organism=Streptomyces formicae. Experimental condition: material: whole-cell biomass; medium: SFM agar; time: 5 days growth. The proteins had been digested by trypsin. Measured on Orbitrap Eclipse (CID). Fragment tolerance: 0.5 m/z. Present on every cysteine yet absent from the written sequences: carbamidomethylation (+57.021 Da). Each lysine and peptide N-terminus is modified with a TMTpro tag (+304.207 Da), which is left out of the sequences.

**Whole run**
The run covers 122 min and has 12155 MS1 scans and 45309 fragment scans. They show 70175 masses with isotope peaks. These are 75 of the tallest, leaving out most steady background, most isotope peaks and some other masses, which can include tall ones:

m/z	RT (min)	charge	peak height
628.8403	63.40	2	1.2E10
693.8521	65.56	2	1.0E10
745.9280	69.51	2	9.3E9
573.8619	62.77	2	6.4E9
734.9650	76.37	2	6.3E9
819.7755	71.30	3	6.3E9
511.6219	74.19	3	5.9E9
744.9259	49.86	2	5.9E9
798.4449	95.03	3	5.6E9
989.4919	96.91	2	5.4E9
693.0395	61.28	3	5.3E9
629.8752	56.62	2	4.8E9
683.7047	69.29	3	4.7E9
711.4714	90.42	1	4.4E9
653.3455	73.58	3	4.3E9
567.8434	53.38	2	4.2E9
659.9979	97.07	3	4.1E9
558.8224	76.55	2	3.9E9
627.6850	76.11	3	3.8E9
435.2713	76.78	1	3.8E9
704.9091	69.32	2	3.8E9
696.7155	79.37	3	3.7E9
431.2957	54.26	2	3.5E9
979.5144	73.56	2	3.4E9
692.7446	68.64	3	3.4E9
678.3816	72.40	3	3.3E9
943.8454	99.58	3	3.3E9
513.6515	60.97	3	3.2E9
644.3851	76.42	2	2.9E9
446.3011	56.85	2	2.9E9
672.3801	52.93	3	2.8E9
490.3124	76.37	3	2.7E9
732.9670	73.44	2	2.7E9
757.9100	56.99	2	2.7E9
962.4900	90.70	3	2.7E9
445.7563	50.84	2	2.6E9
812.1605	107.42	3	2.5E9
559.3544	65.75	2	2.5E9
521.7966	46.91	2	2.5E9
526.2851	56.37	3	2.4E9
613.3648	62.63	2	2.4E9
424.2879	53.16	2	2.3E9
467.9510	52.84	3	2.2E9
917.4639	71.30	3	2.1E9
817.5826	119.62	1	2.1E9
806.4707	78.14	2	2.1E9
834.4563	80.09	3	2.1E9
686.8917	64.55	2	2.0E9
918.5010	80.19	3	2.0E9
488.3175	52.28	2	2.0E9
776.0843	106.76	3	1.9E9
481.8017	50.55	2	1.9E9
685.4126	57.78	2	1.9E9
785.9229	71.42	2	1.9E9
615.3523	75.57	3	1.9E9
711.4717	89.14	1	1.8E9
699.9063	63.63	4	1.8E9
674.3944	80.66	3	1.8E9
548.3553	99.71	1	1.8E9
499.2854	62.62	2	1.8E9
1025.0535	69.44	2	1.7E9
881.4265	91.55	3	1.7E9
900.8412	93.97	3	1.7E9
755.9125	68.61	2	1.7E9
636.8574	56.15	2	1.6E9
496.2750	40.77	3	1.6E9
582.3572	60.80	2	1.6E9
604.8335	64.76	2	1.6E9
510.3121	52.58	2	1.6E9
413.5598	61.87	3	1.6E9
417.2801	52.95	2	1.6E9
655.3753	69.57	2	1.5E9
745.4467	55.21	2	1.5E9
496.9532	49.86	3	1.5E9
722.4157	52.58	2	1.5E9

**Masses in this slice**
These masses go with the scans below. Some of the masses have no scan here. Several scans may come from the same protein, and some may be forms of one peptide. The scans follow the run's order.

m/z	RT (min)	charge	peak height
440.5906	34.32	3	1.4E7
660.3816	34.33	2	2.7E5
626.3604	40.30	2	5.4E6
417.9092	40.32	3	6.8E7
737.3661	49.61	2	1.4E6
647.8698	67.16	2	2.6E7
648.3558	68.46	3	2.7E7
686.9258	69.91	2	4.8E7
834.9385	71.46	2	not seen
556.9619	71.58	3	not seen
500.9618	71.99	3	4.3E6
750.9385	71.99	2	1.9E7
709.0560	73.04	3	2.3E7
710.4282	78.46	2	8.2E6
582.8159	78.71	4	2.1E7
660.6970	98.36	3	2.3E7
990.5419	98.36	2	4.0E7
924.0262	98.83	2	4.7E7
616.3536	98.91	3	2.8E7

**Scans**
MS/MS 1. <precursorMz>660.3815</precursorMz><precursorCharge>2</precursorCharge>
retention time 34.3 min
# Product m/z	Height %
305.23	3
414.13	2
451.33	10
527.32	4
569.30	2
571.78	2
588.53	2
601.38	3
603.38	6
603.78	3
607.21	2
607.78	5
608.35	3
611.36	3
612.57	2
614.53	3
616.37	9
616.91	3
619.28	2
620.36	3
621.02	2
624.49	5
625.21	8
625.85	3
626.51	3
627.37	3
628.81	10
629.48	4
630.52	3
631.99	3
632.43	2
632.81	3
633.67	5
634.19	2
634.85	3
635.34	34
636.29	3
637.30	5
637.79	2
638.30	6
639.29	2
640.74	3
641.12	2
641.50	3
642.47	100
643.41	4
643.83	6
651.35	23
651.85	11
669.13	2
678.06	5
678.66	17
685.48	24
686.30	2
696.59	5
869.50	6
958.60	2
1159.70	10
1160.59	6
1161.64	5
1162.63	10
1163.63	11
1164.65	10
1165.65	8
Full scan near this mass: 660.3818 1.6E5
Possible sequences:
1. GSGEPHK (0.90)
Assignments: 451.33 (y1) | 588.53 (y2) | 635.34 (b4) | 636.29 (b4 isotope) | 651.35 (parent-H2O++) | 685.48 (y3) | 686.30 (y3 isotope) | 869.50 (b6) | 958.60 (y6)

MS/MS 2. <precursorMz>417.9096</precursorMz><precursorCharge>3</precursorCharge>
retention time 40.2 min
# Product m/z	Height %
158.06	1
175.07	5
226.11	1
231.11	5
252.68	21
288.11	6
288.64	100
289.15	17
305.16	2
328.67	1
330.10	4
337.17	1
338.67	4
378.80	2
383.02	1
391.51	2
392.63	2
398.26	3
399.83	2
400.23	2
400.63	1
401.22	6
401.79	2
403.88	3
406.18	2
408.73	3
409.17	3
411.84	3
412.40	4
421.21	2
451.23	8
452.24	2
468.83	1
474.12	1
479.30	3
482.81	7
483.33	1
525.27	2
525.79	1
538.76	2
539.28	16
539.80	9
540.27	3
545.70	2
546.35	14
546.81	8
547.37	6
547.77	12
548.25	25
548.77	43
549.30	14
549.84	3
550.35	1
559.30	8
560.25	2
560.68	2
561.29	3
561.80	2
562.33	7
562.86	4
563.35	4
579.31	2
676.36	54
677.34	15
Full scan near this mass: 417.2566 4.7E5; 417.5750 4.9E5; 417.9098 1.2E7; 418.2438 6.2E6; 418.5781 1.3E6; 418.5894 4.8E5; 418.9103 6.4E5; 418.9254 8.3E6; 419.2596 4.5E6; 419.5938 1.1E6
Possible sequences:
1. RDPQYLR (0.99)
Assignments: 175.07 (y1) | 288.11 (y2) | 288.64 (b2++) | 338.67 (y5++) | 401.22 (b4++) | 451.23 (y3) | 452.24 (y3 isotope) | 482.81 (b5++) | 539.28 (b6++) | 548.25 (a2) | 559.30 (b2-NH3) | 560.25 (b2-NH3 isotope) | 676.36 (y5) | 677.34 (y5 isotope)

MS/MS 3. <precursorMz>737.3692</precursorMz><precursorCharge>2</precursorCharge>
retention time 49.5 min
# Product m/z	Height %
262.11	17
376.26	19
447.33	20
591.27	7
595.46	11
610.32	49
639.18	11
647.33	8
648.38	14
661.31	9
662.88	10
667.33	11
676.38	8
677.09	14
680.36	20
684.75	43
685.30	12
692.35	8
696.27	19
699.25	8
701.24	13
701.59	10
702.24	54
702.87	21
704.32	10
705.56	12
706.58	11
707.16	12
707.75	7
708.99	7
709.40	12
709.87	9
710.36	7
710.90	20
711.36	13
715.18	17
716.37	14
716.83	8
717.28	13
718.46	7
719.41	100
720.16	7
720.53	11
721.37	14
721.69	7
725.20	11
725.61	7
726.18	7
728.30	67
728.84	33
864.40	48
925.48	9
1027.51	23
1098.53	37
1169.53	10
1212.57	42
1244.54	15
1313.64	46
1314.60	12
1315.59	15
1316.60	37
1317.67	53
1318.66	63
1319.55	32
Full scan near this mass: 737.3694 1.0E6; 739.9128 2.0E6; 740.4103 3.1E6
Possible sequences:
1. AAYPSMSAESR (0.99)
Assignments: 262.11 (y2) | 376.26 (b1) | 447.33 (b2) | 610.32 (b3) | 680.36 (y6) | 728.30 (parent-H2O++) | 864.40 (y8) | 925.48 (b6) | 1027.51 (y9) | 1098.53 (y10) | 1212.57 (b9)

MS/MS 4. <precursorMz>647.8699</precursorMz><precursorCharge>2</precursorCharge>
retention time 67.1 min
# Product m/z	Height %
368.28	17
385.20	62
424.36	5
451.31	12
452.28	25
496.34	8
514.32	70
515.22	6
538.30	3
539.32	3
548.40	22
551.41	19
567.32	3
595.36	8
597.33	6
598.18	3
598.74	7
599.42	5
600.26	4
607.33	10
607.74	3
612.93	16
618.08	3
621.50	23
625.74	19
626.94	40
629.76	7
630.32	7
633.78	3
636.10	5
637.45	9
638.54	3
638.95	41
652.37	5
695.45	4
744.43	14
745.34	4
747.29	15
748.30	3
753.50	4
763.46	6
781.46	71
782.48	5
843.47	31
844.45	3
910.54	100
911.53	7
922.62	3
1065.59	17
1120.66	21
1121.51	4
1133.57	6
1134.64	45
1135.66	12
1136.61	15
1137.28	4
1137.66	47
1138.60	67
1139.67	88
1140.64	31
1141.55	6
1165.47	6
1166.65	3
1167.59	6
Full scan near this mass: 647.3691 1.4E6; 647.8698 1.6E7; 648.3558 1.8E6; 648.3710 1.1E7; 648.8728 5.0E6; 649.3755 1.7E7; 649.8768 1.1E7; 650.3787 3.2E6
Possible sequences:
1. FVTEEPLR (0.99)
Assignments: 368.28 (y3-NH3) | 385.20 (y3) | 424.36 (a1) | 452.28 (b1) | 496.34 (y4-H2O) | 514.32 (y4) | 515.22 (y4 isotope) | 551.41 (b2) | 638.95 (parent-H2O++) | 652.37 (b3) | 744.43 (y6) | 745.34 (y6 isotope) | 753.50 (a4) | 763.46 (b4-H2O) | 781.46 (b4) | 782.48 (b4 isotope) | 843.47 (y7) | 844.45 (y7 isotope) | 910.54 (b5) | 911.53 (b5 isotope) | 1120.66 (b7) | 1121.51 (b7 isotope)

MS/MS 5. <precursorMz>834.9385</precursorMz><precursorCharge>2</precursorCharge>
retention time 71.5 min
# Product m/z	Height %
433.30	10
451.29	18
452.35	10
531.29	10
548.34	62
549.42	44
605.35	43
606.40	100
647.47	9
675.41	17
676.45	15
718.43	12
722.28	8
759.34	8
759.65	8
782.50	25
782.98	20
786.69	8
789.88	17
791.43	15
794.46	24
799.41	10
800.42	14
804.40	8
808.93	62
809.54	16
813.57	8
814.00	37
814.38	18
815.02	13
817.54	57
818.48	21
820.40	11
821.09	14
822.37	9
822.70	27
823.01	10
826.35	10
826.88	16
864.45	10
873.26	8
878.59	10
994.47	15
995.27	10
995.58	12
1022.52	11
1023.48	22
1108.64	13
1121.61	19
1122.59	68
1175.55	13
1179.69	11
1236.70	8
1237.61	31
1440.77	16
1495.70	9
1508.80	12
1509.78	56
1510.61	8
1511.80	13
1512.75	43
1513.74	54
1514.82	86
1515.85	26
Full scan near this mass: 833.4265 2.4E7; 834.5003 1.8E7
Possible sequences:
1. QDVAFELCVQR (0.90)
Assignments: 433.30 (b1) | 531.29 (b2-NH3) | 548.34 (b2) | 647.47 (b3) | 675.41 (y5) | 718.43 (b4) | 804.40 (y6) | 994.47 (b6) | 995.27 (b6 isotope) | 1022.52 (y8) | 1121.61 (y9) | 1236.70 (y10)

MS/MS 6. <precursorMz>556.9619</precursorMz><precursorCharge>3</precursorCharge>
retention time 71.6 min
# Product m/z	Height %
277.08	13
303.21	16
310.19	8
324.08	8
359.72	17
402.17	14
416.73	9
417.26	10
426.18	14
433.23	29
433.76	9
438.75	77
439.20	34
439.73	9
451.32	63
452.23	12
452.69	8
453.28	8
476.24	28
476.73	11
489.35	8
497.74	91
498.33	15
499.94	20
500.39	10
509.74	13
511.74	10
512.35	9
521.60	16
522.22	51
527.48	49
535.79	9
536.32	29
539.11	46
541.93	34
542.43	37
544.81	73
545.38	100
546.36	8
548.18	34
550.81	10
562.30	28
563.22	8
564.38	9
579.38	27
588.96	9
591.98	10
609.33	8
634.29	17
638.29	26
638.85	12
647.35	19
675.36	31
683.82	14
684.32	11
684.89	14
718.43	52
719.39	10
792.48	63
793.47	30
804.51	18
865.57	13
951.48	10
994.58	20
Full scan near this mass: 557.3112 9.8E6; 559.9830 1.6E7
Same neutral mass as scan 5, at another charge and at about the same time. Recurring here: scan 5's b2, b3, b4, b6, y5 and y6.
Possible sequences:
1. QDVAFELCVQR (0.99)
Assignments: 303.21 (y2) | 324.08 (b3++) | 402.17 (y3) | 433.23 (b1 or b5++) | 476.24 (y7++) | 497.74 (b6++) | 511.74 (y8++) | 545.38 (b7-H2O++) | 548.18 (b2) | 562.30 (y4) | 563.22 (y4 isotope) | 634.29 (b8++) | 647.35 (b3) | 675.36 (y5) | 683.82 (b9++) | 718.43 (b4) | 719.39 (b4 isotope) | 804.51 (y6) | 865.57 (b5) | 951.48 (y7) | 994.58 (b6)

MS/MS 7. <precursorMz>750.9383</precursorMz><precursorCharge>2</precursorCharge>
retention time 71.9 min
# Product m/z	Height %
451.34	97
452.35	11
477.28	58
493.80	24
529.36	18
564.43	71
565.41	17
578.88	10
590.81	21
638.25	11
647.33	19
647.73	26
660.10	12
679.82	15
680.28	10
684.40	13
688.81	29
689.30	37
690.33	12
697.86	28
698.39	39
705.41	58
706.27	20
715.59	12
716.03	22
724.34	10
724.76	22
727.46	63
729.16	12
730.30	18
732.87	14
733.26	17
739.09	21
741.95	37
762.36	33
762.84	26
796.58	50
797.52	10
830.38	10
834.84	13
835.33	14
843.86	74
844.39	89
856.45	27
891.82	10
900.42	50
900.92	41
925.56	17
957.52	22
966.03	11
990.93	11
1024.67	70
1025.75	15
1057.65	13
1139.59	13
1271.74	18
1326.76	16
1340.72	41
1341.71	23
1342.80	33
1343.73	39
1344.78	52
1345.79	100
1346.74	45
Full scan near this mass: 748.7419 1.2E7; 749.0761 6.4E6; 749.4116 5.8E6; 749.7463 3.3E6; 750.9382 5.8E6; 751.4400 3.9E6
Possible sequences:
1. GDVEPLAAVAVR (0.90)
Assignments: 477.28 (b2) | 705.41 (b4) | 706.27 (b4 isotope) | 741.95 (parent-H2O++) | 796.58 (y8) | 797.52 (y8 isotope) | 925.56 (y9) | 1024.67 (y10) | 1025.75 (y10 isotope) | 1057.65 (b8) | 1139.59 (y11) | 1326.76 (b11)

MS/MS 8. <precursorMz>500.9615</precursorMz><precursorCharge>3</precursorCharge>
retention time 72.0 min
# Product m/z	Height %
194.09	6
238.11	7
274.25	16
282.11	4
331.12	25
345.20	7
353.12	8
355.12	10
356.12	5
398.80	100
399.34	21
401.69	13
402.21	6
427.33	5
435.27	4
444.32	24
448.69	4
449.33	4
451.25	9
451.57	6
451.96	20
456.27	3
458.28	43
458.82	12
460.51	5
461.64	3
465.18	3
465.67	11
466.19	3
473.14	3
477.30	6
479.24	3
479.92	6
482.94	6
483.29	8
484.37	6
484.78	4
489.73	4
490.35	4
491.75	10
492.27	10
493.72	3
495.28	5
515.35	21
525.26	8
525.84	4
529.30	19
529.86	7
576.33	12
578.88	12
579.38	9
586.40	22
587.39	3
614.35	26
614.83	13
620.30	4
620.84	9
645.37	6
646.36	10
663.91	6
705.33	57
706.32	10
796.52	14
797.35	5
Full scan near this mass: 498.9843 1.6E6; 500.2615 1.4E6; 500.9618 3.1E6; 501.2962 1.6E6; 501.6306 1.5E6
Same neutral mass as scan 7, at another charge and at about the same time. Recurring here: scan 7's b2, b4 and y8.
Possible sequences:
1. GDVEPLAAVAVR (0.99)
Assignments: 274.25 (y2) | 345.20 (y3) | 398.80 (y8++) | 427.33 (y4-NH3) | 444.32 (y4) | 458.28 (b6++) | 477.30 (b2) | 515.35 (y5) | 529.30 (b8++) | 576.33 (b3) | 578.88 (b9++) | 586.40 (y6) | 587.39 (y6 isotope) | 614.35 (b10++) | 663.91 (b11++) | 705.33 (b4) | 706.32 (b4 isotope) | 796.52 (y8) | 797.35 (y8 isotope)

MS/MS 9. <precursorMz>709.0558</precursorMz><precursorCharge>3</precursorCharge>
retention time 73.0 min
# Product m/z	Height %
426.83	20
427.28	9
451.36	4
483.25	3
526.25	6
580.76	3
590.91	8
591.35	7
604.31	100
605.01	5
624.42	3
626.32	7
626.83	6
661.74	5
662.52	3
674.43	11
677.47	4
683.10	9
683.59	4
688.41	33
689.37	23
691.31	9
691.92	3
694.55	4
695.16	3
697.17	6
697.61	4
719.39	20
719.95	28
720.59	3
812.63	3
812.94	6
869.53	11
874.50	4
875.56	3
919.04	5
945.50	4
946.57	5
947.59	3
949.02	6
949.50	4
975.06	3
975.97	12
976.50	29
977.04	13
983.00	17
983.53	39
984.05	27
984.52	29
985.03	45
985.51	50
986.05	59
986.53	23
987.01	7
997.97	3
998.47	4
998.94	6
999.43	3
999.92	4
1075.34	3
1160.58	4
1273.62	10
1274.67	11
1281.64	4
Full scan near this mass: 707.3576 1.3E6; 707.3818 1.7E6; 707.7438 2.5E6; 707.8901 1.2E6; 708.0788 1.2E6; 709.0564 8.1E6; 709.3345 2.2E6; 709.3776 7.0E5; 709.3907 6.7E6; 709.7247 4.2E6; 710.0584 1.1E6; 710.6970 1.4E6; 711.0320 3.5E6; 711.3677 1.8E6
Possible sequences:
1. KDAQEAADWLVDR (0.90)
Assignments: 426.83 (b2++) | 626.32 (b6++) | 688.41 (y5) | 719.39 (b8++) | 812.63 (b9++) | 874.50 (y7) | 945.50 (y8) | 976.50 (b12++) | 1273.62 (y11)

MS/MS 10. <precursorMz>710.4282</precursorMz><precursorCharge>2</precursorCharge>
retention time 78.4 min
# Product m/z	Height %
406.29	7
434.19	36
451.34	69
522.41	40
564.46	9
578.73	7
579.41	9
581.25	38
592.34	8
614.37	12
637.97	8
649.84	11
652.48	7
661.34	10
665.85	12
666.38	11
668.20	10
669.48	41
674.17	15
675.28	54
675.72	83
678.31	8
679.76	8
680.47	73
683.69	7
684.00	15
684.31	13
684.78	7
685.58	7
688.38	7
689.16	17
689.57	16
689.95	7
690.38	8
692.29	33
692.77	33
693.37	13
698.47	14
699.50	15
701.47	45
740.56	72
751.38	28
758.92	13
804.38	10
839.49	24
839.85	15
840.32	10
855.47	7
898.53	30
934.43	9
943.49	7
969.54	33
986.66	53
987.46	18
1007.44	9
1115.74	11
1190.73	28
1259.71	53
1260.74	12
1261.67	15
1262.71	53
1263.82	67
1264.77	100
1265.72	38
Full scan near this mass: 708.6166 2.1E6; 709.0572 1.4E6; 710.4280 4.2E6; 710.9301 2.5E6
Possible sequences:
1. EFVAFAK (0.99)
Assignments: 406.29 (a1) | 434.19 (b1) | 451.34 (y1) | 522.41 (y2) | 581.25 (b2) | 669.48 (y3) | 680.47 (b3) | 701.47 (parent-H2O++) | 740.56 (y4) | 751.38 (b4) | 839.49 (y5) | 898.53 (b5) | 969.54 (b6) | 986.66 (y6)

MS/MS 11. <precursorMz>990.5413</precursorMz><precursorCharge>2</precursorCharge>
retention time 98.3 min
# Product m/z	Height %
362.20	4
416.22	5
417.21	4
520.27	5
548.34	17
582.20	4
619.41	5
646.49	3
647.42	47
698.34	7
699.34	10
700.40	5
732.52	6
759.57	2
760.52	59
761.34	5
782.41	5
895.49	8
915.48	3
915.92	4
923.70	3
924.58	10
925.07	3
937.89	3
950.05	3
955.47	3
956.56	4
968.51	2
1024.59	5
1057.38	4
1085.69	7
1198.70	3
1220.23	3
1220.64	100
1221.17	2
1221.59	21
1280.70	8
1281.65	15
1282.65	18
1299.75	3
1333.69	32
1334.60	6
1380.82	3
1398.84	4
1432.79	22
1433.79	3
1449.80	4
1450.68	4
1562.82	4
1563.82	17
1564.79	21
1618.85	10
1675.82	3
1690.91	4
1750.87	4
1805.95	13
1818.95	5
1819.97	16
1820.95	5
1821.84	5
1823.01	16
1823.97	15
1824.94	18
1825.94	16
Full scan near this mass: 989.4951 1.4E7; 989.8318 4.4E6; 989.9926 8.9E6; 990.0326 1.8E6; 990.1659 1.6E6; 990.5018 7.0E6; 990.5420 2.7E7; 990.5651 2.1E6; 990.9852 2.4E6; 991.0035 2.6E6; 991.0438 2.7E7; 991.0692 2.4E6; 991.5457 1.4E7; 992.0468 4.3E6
Possible sequences:
1. GWVIPVEITVYEDR (0.99)
Assignments: 362.20 (b1) | 520.27 (a2) | 548.34 (b2) | 582.20 (y4) | 619.41 (a3) | 647.42 (b3) | 732.52 (a4) | 760.52 (b4) | 761.34 (b4 isotope) | 782.41 (y6) | 895.49 (y7) | 956.56 (b6) | 1024.59 (y8) | 1085.69 (b7) | 1198.70 (b8) | 1220.64 (y10) | 1281.65 (b9-H2O) | 1299.75 (b9) | 1333.69 (y11) | 1334.60 (y11 isotope) | 1380.82 (b10-H2O) | 1398.84 (b10) | 1432.79 (y12) | 1433.79 (y12 isotope) | 1618.85 (y13) | 1690.91 (b12) | 1805.95 (b13)

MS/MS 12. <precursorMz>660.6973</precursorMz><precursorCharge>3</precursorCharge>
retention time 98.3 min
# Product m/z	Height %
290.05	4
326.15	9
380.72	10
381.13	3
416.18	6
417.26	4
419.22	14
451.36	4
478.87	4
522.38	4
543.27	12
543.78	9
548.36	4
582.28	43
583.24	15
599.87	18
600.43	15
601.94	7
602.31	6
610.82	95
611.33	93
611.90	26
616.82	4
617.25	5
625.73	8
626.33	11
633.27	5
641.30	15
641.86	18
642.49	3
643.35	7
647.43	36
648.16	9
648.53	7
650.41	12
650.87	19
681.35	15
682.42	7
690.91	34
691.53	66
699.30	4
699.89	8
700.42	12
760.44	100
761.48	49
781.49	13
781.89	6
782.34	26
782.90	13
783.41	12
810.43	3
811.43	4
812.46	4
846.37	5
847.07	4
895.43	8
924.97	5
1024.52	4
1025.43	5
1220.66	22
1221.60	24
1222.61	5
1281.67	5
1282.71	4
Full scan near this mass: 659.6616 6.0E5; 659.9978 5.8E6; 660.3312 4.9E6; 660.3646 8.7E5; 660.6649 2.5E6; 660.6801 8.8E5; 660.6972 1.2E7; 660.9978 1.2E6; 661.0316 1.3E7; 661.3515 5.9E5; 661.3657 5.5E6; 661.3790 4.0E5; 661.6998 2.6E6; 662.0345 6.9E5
The same neutral mass as scan 11, in a different charge state and at about the same time. The peaks in common include scan 11's b2, b3, b4, y4, y6, y7, y8 and y10.
Possible sequences:
1. GWVIPVEITVYEDR (0.99)
Assignments: 290.05 (y2) | 380.72 (b4++) | 419.22 (y3) | 543.27 (b7++) | 548.36 (b2) | 582.28 (y4) | 583.24 (y4 isotope) | 599.87 (b8++) | 601.94 (y10-H2O++) | 610.82 (y10++) | 641.86 (b9-H2O++ or b9-NH3++) | 647.43 (b3) | 650.87 (b9++) | 681.35 (y5) | 682.42 (y5 isotope) | 690.91 (b10-H2O++) | 699.89 (b10++) | 760.44 (b4) | 761.48 (b4 isotope) | 781.49 (b11++) | 782.34 (y6) | 895.43 (y7) | 1024.52 (y8) | 1220.66 (y10)

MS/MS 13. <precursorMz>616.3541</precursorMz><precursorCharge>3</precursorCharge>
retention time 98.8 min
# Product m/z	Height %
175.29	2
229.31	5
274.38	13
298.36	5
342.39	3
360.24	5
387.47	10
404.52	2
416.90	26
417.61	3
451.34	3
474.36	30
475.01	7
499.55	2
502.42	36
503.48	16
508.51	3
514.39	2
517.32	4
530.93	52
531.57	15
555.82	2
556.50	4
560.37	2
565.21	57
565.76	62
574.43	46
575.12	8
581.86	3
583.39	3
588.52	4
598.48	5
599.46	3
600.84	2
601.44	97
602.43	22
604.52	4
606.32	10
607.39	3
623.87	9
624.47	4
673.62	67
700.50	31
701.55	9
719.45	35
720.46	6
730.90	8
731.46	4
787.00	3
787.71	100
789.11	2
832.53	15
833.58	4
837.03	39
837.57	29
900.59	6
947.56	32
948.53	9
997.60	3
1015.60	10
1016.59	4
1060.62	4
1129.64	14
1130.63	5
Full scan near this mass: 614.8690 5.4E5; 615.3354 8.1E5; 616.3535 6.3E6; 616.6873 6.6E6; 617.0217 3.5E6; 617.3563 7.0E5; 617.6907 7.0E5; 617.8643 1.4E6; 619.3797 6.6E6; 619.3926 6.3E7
Possible sequences:
1. DGEIIDLSVVDLVR (0.99)
Assignments: 175.29 (y1) | 274.38 (y2) | 387.47 (y3) | 416.90 (b5++) | 474.36 (b6++) | 502.42 (y4) | 503.48 (y4 isotope) | 508.51 (y9++) | 530.93 (b7++) | 565.21 (y10++) | 574.43 (b8++) | 583.39 (y5-H2O) | 601.44 (y5) | 602.43 (y5 isotope) | 606.32 (b3) | 607.39 (b3 isotope) | 623.87 (b9++) | 673.62 (b10++) | 700.50 (y6) | 701.55 (y6 isotope) | 719.45 (b4) | 720.46 (b4 isotope) | 730.90 (b11++) | 787.71 (b12++) | 832.53 (b5) | 833.58 (b5 isotope) | 837.03 (b13++) | 900.59 (y8) | 947.56 (b6) | 948.53 (b6 isotope) | 997.60 (y9-H2O) | 1015.60 (y9) | 1016.59 (y9 isotope) | 1060.62 (b7) | 1129.64 (b8-H2O) | 1130.63 (b8-H2O isotope)

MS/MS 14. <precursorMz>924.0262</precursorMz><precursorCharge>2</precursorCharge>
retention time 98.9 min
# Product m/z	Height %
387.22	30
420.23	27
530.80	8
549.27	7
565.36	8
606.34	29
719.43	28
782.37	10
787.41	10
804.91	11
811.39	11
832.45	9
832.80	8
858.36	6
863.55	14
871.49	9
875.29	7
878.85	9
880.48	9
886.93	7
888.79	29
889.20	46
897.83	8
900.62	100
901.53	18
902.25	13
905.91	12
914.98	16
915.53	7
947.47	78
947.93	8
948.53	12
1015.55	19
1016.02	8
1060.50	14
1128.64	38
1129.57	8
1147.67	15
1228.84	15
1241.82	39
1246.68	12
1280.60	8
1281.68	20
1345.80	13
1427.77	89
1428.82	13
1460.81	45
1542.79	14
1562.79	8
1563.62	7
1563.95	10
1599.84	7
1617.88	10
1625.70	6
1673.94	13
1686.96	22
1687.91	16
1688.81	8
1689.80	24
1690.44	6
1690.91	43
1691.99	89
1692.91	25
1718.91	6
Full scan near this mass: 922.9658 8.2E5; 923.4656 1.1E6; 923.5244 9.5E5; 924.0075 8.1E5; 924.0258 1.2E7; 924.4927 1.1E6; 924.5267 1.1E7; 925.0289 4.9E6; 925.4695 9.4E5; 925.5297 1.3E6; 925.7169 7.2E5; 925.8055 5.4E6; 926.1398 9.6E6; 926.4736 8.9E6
The same neutral mass as scan 13, in a different charge state and at about the same time. Recurring here: scan 13's b3, b4, b5, b6, b7, y3, y8 and y9.
Possible sequences:
1. DGEIIDLSVVDLVR (0.99)
Assignments: 387.22 (y3) | 420.23 (b1) | 606.34 (b3) | 719.43 (b4) | 787.41 (y7) | 832.45 (b5) | 900.62 (y8) | 901.53 (y8 isotope) | 914.98 (parent-H2O++) | 947.47 (b6) | 1015.55 (y9) | 1060.50 (b7) | 1128.64 (y10) | 1147.67 (b8) | 1241.82 (y11) | 1246.68 (b9) | 1345.80 (b10) | 1427.77 (y13) | 1428.82 (y13 isotope) | 1460.81 (b11)

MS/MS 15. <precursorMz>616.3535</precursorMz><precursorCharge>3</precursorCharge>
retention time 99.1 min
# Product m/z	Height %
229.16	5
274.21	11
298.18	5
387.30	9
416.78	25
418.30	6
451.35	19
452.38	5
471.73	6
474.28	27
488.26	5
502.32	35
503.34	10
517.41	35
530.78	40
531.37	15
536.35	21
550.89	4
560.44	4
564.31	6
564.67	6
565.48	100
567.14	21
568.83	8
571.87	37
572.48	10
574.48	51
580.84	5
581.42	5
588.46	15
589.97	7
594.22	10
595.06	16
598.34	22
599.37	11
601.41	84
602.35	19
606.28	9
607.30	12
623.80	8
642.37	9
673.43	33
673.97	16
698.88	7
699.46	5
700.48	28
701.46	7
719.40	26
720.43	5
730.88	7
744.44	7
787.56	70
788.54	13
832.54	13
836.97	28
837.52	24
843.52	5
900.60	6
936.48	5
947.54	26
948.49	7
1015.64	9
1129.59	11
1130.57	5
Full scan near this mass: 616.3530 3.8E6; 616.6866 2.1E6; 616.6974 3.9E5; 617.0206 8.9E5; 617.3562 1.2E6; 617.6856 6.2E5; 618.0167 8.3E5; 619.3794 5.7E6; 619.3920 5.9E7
The same neutral mass as scan 14, at another charge and at about the same time. The peaks in common include scan 14's b3, b4, b5, b6, y3, y8 and y9.
Possible sequences:
1. DGEIIDLSVVDLVR (0.99)
Assignments: 274.21 (y2) | 387.30 (y3) | 416.78 (b5++) | 474.28 (b6++) | 502.32 (y4) | 503.34 (y4 isotope) | 530.78 (b7++) | 574.48 (b8++) | 601.41 (y5) | 602.35 (y5 isotope) | 606.28 (b3) | 623.80 (b9++) | 673.43 (b10++) | 700.48 (y6) | 719.40 (b4) | 720.43 (b4 isotope) | 730.88 (b11++) | 787.56 (y7 or b12++) | 832.54 (b5) | 836.97 (b13++) | 900.60 (y8) | 947.54 (b6) | 948.49 (b6 isotope) | 1015.64 (y9) | 1129.59 (b8-H2O) | 1130.57 (b8-H2O isotope)

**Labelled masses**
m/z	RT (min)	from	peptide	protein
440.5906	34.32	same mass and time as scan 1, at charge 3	GSGEPHK	rplK
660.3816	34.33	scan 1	GSGEPHK	rplK
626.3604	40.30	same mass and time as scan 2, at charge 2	RDPQYLR	Catalase (A0A291Q4C0)
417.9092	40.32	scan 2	RDPQYLR	Catalase (A0A291Q4C0)
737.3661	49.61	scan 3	AAYPSMSAESR	Catalase (A0A291Q4C0)
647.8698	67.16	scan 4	FVTEEPLR	Catalase (A0A291Q4C0)
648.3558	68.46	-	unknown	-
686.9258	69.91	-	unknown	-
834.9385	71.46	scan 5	QDVAFELCVQR	Catalase (A0A291Q4C0)
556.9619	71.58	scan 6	QDVAFELCVQR	Catalase (A0A291Q4C0)
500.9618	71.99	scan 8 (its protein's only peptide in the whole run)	GDVEPLAAVAVR	Putative glycosyltransferase (A0A291QNB5) (rests on one peptide)
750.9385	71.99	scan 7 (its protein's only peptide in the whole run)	GDVEPLAAVAVR	Putative glycosyltransferase (A0A291QNB5) (rests on one peptide)
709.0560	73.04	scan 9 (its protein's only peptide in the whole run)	KDAQEAADWLVDR	Uncharacterized protein (A0A291QJ52) (rests on one peptide)
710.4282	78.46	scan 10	EFVAFAK	Catalase (A0A291Q4C0)
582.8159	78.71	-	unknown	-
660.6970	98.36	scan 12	GWVIPVEITVYEDR	rplK
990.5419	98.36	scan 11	GWVIPVEITVYEDR	rplK
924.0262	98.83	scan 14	DGEIIDLSVVDLVR	Catalase (A0A291Q4C0)
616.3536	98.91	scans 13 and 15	DGEIIDLSVVDLVR	Catalase (A0A291Q4C0)

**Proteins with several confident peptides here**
- Scans 1, 11 and 12: 2 peptides of Large ribosomal subunit protein uL11 (rplK, A0A291QE01). These scans cover residues 54-67 and 91-97 of its 144 residues.
- Scans 2, 3, 4, 5, 6, 10, 13, 14 and 15: 6 peptides of Catalase (KY5_1531c, A0A291Q4C0). These scans cover residues 143-149, 234-240, 250-260, 348-355, 634-644 and 801-814 of its 964 residues.